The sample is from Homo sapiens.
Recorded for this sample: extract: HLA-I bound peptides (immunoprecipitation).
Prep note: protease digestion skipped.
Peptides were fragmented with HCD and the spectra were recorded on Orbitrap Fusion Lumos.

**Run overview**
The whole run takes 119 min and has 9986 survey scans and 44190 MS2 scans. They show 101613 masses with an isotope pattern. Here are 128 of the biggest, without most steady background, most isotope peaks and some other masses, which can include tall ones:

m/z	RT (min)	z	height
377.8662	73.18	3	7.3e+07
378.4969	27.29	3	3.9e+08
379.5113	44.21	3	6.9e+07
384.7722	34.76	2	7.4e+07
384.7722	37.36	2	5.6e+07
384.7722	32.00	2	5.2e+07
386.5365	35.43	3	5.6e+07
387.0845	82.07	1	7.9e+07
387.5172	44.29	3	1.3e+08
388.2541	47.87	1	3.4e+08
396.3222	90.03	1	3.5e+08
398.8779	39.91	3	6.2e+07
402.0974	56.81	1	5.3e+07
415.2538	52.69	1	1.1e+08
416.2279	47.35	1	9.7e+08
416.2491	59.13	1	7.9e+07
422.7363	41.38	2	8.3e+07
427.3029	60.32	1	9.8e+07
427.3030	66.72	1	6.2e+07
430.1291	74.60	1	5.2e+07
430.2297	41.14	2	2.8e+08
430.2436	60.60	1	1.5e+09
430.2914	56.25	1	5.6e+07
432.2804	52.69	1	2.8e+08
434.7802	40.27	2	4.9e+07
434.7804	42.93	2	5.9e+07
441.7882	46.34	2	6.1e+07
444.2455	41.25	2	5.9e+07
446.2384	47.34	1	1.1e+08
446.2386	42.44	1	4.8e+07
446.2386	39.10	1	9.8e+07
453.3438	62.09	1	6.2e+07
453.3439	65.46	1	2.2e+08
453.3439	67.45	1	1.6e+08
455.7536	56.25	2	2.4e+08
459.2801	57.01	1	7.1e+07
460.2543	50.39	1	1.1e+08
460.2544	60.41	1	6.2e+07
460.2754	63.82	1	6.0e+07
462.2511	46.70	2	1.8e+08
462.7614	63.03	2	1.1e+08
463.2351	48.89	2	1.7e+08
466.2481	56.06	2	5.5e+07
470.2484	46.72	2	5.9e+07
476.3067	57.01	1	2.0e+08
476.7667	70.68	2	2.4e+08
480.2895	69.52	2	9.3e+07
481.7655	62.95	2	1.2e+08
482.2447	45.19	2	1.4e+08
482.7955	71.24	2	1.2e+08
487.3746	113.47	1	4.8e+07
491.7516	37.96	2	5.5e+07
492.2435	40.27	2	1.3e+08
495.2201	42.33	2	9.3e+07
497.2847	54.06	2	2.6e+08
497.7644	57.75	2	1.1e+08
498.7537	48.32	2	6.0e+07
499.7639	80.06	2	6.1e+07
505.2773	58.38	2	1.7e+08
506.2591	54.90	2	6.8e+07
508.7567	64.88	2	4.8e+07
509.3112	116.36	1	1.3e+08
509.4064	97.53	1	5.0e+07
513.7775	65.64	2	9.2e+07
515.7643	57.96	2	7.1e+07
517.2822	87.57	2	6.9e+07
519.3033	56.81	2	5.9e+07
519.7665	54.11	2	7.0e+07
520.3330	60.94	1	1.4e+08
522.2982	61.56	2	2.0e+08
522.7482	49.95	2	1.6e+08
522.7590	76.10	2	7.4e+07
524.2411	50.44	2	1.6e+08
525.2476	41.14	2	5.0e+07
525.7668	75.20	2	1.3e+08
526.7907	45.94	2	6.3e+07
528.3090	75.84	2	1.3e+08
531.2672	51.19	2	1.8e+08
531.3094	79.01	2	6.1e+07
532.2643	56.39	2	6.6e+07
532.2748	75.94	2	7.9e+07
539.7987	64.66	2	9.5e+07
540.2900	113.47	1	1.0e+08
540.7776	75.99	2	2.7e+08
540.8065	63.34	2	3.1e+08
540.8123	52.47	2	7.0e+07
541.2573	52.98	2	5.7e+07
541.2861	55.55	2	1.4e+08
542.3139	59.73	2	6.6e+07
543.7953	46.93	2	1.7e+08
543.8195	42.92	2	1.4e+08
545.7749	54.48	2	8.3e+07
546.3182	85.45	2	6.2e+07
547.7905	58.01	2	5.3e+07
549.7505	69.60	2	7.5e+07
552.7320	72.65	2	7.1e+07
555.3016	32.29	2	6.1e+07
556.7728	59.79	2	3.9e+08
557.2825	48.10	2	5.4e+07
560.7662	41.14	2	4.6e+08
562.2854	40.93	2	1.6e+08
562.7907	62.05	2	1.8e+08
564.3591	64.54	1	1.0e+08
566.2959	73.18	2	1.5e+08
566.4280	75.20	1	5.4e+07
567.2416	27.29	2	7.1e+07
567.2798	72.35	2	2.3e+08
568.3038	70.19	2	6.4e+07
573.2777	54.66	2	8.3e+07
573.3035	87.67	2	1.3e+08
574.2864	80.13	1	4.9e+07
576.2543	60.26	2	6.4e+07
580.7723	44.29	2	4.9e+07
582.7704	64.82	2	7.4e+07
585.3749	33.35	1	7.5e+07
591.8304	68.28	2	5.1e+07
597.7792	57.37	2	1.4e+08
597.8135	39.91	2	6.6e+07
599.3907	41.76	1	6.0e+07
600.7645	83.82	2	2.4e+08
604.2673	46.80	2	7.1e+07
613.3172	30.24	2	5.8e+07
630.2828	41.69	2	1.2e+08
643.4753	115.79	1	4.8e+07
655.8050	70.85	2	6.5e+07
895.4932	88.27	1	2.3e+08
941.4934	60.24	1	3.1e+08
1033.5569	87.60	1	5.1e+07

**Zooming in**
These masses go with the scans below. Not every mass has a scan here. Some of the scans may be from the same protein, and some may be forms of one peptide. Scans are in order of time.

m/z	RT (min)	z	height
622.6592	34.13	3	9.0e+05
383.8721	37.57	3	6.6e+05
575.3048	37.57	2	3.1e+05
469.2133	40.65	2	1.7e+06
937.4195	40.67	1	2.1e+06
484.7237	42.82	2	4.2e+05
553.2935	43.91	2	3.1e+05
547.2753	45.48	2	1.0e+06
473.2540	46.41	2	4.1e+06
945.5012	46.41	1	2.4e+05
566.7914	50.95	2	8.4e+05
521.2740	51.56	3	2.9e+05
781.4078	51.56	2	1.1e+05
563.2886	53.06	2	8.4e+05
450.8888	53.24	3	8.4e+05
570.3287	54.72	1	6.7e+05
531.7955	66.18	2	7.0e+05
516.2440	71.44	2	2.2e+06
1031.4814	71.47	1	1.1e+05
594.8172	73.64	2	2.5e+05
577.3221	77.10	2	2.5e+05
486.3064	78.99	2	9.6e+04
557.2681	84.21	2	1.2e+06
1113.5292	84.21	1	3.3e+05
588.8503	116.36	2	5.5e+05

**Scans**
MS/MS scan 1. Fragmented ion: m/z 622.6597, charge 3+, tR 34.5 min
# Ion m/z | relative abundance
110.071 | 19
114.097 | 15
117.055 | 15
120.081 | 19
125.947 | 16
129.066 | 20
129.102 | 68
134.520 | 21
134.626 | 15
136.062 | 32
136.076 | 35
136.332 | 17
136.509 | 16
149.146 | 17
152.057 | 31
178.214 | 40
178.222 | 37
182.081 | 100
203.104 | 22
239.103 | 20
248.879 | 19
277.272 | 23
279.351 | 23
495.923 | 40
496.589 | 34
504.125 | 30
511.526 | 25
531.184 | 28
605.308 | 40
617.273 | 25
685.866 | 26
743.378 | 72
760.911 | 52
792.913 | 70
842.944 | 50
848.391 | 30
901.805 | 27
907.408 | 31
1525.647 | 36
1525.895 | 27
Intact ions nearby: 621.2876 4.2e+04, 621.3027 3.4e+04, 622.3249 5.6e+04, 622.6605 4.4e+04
Fragment ions: none
Top candidate: unknown

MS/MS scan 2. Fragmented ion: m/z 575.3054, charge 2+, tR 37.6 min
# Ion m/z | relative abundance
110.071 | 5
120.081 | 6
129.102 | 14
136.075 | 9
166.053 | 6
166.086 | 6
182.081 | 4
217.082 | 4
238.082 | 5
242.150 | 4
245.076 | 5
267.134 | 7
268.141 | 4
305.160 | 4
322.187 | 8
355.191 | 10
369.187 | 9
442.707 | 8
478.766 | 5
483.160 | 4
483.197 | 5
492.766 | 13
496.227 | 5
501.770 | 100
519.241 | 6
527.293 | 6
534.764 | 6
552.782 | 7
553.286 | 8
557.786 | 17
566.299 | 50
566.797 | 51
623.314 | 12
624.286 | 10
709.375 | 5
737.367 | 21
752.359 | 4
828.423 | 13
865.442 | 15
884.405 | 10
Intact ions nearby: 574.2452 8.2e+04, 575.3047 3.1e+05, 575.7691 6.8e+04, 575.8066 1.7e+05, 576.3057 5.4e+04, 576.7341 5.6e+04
Fragment ions: {"y1": 166.086, "y2": 322.187, "y5": 623.314, "y6": 752.359, "y7": 865.442, "b4": 527.293, "b7": 828.423, "b8++": 492.766, "y2-NH3": 305.160, "b2-NH3": 268.141, "prec-H2O++": 566.299, "prec-NH3++": 566.797, "imm(F)": 120.081}
Top candidate: QRLETAERF (prob. 99%)

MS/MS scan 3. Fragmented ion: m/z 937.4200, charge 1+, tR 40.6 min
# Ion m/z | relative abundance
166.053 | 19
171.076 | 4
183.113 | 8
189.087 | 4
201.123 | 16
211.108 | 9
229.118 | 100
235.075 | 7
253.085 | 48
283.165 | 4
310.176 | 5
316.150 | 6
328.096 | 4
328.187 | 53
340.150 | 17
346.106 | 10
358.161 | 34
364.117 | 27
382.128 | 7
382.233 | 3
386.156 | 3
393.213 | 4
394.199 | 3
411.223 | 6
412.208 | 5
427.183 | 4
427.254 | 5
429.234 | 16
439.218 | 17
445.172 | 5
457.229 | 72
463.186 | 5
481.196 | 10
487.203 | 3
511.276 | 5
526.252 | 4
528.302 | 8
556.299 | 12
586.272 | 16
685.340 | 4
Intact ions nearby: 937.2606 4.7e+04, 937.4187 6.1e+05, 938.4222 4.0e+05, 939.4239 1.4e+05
Fragment ions: {"y1": 166.053, "y2": 253.085, "y3": 382.128, "y4": 481.196, "b2": 229.118, "b3": 328.187, "b4": 457.229, "b5": 556.299, "b6": 685.340, "y2-CH4SO": 189.087, "y2-H2O": 235.075, "y3-H2O": 364.117, "y4-H2O": 463.186, "b4-H2O": 439.218, "a2": 201.123, "a4": 429.234, "a5": 528.302, "internal VES": 316.150, "internal EVE-H2O": 340.150, "internal EVE": 358.161}
Top candidate: VEVEVESM(ox) (prob. 95%)

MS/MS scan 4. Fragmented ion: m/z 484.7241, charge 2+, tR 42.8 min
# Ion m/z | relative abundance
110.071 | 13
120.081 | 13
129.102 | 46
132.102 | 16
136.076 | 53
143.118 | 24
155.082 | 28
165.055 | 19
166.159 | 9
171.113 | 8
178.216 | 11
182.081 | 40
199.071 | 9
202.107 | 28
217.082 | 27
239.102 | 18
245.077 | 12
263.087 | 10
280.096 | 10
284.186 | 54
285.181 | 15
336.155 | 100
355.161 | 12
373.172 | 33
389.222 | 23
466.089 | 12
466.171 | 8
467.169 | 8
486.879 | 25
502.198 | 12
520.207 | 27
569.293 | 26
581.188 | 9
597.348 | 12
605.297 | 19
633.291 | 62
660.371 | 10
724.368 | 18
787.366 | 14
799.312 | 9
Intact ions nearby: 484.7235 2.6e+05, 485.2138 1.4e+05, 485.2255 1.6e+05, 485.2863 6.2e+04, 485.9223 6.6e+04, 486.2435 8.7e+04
Fragment ions: {"y1": 182.081, "y2": 239.102, "y3": 336.155, "y6": 724.368, "b2": 245.077, "b3": 373.172, "b4": 520.207, "b5": 633.291, "b7": 787.366, "y6-CH4SO": 660.371, "b3-H2O": 355.161, "b4-H2O": 502.198, "b5-CH4SO": 569.293, "a2": 217.082, "a5": 605.297, "internal PG": 155.082, "internal KM(ox)I": 389.222, "imm(Y)": 136.076}
Top candidate: DEKM(ox)IPGY (prob. 99%)

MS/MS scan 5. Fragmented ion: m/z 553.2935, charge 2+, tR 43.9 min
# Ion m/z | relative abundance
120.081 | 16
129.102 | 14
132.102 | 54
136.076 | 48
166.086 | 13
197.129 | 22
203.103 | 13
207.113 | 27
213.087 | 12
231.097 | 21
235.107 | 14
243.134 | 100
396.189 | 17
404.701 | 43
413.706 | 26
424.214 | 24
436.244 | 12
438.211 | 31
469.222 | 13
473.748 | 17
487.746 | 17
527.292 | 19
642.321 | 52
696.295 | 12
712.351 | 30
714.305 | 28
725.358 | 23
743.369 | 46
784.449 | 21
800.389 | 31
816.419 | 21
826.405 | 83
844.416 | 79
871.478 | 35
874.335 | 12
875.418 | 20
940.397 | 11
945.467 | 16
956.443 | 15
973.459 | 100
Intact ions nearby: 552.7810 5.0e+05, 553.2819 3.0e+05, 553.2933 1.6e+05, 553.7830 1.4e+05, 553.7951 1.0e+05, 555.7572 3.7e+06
Fragment ions: {"y1": 132.102, "y6": 784.449, "y7": 871.478, "y7++": 436.244, "b2": 235.107, "b6": 712.351, "b7": 875.418, "b7++": 438.211, "b8++": 487.746, "a2": 207.113, "imm(Y)": 136.076}
Top candidate: AYSPRHYVI (prob. 99%)

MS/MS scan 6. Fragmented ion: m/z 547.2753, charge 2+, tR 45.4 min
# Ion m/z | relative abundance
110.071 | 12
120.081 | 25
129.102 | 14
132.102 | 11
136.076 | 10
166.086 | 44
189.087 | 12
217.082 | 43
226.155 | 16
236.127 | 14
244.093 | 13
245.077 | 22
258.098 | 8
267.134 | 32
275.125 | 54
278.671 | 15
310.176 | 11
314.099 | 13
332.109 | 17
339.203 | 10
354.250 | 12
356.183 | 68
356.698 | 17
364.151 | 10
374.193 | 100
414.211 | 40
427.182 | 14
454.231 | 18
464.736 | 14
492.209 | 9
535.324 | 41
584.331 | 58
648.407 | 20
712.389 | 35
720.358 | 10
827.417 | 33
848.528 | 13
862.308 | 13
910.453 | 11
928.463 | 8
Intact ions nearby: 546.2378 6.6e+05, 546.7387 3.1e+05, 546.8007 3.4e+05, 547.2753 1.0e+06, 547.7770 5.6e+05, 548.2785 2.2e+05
Fragment ions: {"y1": 166.086, "y2": 267.134, "y6": 720.358, "b2": 275.125, "b3": 374.193, "b4++": 236.127, "b5": 584.331, "b6": 712.389, "b6++": 356.698, "b7": 827.417, "b7++": 414.211, "b8": 928.463, "b8++": 464.736, "y3-H2O": 364.151, "y4-H2O": 492.209, "b3-H2O": 356.183, "b8-H2O": 910.453, "internal DT-CO": 189.087, "internal DT": 217.082, "internal QD": 244.093, "internal PIQ": 339.203, "internal PIQD": 454.231, "imm(H)": 110.071, "imm(F)": 120.081}
Top candidate: HHVPIQDTF (prob. 99%)
Apparently also in the isolation window: DESIIPKKY (2+, m/z 546.80): b2 245.077, y2 310.176, b3 332.109, y4 535.324, y5 648.407, y7 848.528

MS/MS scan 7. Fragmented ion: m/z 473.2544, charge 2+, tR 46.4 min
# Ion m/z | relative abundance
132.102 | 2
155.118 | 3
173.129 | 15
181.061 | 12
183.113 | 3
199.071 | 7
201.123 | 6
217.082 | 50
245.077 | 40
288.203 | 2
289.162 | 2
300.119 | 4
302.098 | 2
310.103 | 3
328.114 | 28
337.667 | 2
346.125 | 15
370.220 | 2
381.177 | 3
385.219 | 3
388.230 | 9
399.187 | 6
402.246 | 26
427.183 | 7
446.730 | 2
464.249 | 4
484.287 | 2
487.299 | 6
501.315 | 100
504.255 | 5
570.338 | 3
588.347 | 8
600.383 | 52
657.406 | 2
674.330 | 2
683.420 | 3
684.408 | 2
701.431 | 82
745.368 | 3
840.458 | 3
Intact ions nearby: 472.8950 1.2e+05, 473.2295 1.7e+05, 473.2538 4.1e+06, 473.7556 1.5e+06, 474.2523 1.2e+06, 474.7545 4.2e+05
Fragment ions: {"y1": 132.102, "y2": 288.203, "y3": 402.246, "y4": 501.315, "y5": 600.383, "y6": 701.431, "b2": 245.077, "b3": 346.125, "y3-NH3": 385.219, "y4-NH3": 484.287, "y6-H2O": 683.420, "y6-NH3": 684.408, "b3-H2O": 328.114, "b4-H2O": 427.183, "a2": 217.082, "prec-H2O++": 464.249, "internal TV-CO": 173.129, "internal TV-H2O": 183.113, "internal TV": 201.123, "internal VNR": 370.220}
Top candidate: DETVVNRI (prob. 99%)

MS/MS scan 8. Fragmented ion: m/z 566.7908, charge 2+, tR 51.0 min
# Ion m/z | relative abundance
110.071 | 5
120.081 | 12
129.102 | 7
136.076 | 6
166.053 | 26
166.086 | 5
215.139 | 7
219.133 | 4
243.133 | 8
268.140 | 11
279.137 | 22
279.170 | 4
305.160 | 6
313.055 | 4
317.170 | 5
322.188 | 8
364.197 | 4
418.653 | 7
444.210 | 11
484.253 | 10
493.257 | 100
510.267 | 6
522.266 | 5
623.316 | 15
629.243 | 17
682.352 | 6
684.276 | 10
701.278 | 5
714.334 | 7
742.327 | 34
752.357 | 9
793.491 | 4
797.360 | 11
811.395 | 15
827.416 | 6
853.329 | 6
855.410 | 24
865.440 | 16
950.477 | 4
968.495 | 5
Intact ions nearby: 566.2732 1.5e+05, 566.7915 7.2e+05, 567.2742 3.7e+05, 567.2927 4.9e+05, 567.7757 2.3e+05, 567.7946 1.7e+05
Compared with scan 2, this peptide measures about 17.03 Da lighter. The peaks in common include that scan's y1, y2, y5, y6 and y7. Moved by the same mass, divided by the ion's charge: that scan's b4 to 510.267, b7 to 811.395, b8++ to 484.253.
Fragment ions: {"y1": 166.086, "y2": 322.188, "y4": 522.266, "y5": 623.316, "y6": 752.357, "y7": 865.440, "b2": 268.140, "b4": 510.267, "b6": 682.352, "b7": 811.395, "b8++": 484.253, "y2-NH3": 305.160, "b3-NH3": 364.197, "b8-NH3": 950.477, "imm(F)": 120.081}
Top candidate: (pyro)-QRLETAERF (prob. 99%)

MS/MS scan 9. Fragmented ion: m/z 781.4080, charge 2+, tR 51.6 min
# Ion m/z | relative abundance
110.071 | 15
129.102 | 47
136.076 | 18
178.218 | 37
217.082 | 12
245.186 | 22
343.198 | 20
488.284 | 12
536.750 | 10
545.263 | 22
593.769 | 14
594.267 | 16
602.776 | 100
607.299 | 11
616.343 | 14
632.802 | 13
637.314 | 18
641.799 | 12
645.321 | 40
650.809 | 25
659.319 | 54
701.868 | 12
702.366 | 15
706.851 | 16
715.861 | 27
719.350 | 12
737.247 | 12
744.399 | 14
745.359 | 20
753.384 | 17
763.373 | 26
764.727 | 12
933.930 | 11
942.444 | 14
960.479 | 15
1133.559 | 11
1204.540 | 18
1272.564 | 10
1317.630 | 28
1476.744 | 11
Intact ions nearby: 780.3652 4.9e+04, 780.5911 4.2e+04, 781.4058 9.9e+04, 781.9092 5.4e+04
Fragment ions: {"y2": 245.186, "b5": 488.284, "b6": 616.343, "b7": 744.399, "b9": 960.479, "b10++": 545.263, "b11": 1204.540, "b11++": 602.776, "b12": 1317.630, "b12++": 659.319, "b13++": 715.861, "b10-NH3++": 536.750, "b11-H2O++": 593.769, "b11-NH3++": 594.267, "b12-NH3++": 650.809, "b13-H2O++": 706.851, "internal SE": 217.082}
Top candidate: KGSSKQQSEEDLLL (prob. 99%)

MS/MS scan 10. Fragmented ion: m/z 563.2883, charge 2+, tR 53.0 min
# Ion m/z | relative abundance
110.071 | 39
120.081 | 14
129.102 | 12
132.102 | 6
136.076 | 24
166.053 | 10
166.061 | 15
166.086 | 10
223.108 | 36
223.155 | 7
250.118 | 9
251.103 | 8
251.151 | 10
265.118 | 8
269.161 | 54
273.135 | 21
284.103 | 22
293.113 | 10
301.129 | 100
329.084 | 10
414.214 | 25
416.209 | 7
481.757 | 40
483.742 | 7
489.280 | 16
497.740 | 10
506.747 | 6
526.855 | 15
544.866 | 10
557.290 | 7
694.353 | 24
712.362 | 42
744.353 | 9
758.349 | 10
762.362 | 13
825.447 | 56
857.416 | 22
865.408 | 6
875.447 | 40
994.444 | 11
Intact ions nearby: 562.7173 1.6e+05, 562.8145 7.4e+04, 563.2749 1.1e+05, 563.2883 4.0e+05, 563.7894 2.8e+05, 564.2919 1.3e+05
Fragment ions: {"y1": 132.102, "y2": 269.161, "y6": 712.362, "y7": 825.447, "y8++": 481.757, "b2": 301.129, "b3": 414.214, "b6": 758.349, "b7": 857.416, "b8++": 497.740, "y2-H2O": 251.151, "y6-H2O": 694.353, "a2": 273.135, "imm(H)": 110.071, "imm(Y)": 136.076}
Top candidate: YHITDQVHL (prob. 99%)

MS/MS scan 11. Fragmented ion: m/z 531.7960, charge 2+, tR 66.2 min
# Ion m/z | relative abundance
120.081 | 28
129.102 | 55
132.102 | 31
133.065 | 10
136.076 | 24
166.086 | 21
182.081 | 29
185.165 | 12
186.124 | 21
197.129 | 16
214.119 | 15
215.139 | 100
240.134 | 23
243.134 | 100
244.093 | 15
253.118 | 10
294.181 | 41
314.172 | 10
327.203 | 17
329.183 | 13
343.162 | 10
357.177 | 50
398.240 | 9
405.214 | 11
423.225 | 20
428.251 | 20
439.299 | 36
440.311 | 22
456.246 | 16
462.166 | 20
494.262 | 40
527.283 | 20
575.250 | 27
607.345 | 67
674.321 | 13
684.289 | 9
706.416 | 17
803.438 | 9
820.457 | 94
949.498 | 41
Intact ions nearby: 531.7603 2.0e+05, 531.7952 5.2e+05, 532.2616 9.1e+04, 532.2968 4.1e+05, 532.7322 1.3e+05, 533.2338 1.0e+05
Fragment ions: {"y1": 166.086, "y2": 294.181, "y3": 423.225, "y4": 494.262, "y5": 607.345, "y6": 706.416, "y7": 820.457, "y8": 949.498, "b2": 243.134, "b3": 357.177, "b4": 456.246, "y3-H2O": 405.214, "y7-NH3": 803.438, "a2": 215.139, "a3": 329.183, "a4": 428.251, "internal NV-CO": 186.124, "internal NV": 214.119, "internal EN": 244.093, "internal LAE": 314.172, "internal NVL": 327.203, "internal ENV": 343.162, "internal NVLA": 398.240, "imm(F)": 120.081}
Top candidate: LENVLAEKF (prob. 99%)

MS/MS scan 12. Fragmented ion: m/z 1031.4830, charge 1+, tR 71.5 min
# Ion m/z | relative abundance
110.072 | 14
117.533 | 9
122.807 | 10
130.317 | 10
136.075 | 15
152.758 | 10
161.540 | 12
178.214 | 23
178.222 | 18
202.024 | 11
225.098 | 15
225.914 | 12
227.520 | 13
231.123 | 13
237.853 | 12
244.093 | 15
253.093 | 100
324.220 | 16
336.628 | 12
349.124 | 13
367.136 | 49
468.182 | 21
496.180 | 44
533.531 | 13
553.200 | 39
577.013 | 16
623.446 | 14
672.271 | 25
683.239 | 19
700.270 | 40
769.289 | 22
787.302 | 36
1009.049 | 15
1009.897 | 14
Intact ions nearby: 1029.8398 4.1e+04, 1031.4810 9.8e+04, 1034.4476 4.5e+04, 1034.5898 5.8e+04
Fragment ions: {"b2": 253.093, "b3": 367.136, "b4": 496.180, "b5": 553.200, "b6": 700.270, "b7": 787.302, "b6-NH3": 683.239, "b7-H2O": 769.289, "a2": 225.098, "a4": 468.182, "a6": 672.271, "internal NE": 244.093, "imm(H)": 110.072}
Top candidate: DHNEGFSLI (prob. 99%)

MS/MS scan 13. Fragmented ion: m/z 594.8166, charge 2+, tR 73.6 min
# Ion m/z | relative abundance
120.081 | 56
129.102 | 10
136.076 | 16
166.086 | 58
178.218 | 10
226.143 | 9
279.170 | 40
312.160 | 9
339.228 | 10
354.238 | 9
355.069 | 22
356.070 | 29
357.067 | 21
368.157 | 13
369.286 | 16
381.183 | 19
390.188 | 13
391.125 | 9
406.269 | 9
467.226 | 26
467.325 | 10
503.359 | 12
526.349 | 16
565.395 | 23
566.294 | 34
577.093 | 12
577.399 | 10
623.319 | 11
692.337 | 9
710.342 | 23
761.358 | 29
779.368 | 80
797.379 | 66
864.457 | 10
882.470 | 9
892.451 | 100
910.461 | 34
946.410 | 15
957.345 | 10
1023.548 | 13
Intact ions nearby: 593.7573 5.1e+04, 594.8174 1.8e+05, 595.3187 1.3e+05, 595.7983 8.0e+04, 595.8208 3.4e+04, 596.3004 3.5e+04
Fragment ions: {"y1": 166.086, "y2": 279.170, "b3": 368.157, "b4": 467.226, "b5": 566.294, "b6": 623.319, "b6++": 312.160, "b7": 710.342, "b8": 797.379, "b9": 910.461, "b10": 1023.548, "b7-H2O": 692.337, "b8-H2O": 779.368, "b8-H2O++": 390.188, "b9-H2O": 892.451, "a9": 882.470, "imm(F)": 120.081}
Top candidate: THEVVGSSLLF (prob. 99%)

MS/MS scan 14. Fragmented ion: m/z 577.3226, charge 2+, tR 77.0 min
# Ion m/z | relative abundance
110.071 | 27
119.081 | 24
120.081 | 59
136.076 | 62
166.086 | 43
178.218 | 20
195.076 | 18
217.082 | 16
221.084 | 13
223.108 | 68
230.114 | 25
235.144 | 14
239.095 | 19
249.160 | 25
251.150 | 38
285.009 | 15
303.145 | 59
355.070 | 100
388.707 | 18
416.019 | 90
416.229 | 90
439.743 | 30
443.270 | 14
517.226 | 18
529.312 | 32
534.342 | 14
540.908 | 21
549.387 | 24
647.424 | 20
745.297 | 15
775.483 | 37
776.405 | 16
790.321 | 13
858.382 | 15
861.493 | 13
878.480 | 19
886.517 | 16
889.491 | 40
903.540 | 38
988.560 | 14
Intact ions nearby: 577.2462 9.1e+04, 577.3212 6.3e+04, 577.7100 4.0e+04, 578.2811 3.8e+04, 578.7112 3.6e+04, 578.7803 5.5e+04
Fragment ions: {"y1": 166.086, "y4": 534.342, "y5": 647.424, "y6": 775.483, "y7": 903.540, "b6": 776.405, "b6++": 388.707, "b7": 889.491, "b8": 988.560, "y7-NH3": 886.517, "a2": 223.108, "a7": 861.493, "imm(F)": 120.081, "imm(Y)": 136.076}
Top candidate: SYQQLRLVF (prob. 99%)

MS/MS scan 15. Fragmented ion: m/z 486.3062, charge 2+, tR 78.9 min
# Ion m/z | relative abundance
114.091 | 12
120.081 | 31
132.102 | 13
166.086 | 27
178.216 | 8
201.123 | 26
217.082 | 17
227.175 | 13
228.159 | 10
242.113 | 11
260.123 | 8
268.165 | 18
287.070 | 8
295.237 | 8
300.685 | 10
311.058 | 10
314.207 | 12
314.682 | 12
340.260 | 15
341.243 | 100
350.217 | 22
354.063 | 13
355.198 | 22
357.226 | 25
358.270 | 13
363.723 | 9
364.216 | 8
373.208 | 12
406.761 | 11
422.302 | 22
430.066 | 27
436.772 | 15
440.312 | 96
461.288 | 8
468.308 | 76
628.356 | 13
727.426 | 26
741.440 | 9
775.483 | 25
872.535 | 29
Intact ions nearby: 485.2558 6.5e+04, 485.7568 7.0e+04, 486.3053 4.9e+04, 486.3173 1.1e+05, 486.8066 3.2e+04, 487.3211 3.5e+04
Fragment ions: none
Top candidate: unassigned

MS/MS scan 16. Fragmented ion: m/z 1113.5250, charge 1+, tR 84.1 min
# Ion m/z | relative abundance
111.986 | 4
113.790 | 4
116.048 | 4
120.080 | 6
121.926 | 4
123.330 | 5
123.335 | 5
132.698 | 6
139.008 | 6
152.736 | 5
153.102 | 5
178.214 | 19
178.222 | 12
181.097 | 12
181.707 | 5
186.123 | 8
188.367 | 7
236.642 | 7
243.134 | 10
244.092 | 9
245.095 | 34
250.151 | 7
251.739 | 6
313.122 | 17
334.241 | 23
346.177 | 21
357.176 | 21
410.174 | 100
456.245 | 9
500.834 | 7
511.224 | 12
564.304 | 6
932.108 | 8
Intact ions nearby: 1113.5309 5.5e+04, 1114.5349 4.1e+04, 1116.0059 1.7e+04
Fragment ions: {"y2": 313.122, "y3": 410.174, "y4": 511.224, "b2": 243.134, "b3": 357.176, "b4": 456.245, "y3-CH4SO": 346.177, "internal EN": 244.092, "internal PM(ox)": 245.095, "imm(F)": 120.080}
Top candidate: LENVFTPM(ox)F (prob. 99%)

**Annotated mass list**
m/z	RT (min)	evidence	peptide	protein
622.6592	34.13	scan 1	unknown	-
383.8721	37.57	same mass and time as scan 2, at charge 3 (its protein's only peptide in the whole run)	QRLETAERF	MED7 (rests on one peptide)
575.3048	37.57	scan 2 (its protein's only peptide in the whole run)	QRLETAERF	MED7 (rests on one peptide)
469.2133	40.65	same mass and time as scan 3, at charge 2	VEVEVESM(ox)	SND1
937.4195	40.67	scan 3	VEVEVESM(ox)	SND1
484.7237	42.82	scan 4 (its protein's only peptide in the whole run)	DEKM(ox)IPGY	ANO10 (rests on one peptide)
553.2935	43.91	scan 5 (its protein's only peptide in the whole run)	AYSPRHYVI	ALG14 (rests on one peptide)
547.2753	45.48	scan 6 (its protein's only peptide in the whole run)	HHVPIQDTF	IRF6 (rests on one peptide)
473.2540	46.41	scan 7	DETVVNRI	MLH1
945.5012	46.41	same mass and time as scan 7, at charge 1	DETVVNRI	MLH1
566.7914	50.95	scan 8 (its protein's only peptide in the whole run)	(pyro)-QRLETAERF	MED7 (rests on one peptide)
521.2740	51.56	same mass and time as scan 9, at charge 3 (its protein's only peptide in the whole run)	KGSSKQQSEEDLLL	SSR3 (rests on one peptide)
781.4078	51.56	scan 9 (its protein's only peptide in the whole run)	KGSSKQQSEEDLLL	SSR3 (rests on one peptide)
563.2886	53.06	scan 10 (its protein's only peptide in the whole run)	YHITDQVHL	B3GNT2 (rests on one peptide)
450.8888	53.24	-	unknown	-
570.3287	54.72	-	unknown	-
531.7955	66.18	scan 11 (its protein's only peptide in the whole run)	LENVLAEKF	NIN (rests on one peptide)
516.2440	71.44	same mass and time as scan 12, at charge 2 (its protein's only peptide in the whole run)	DHNEGFSLI	HERC4 (rests on one peptide)
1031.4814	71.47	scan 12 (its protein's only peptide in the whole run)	DHNEGFSLI	HERC4 (rests on one peptide)
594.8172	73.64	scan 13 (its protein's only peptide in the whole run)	THEVVGSSLLF	ITPKC (rests on one peptide)
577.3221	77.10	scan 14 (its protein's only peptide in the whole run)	SYQQLRLVF	ANXA10 (rests on one peptide)
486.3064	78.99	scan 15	unknown	-
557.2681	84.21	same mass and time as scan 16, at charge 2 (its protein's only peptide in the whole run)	LENVFTPM(ox)F	SNX14 (rests on one peptide)
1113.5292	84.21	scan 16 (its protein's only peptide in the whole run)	LENVFTPM(ox)F	SNX14 (rests on one peptide)
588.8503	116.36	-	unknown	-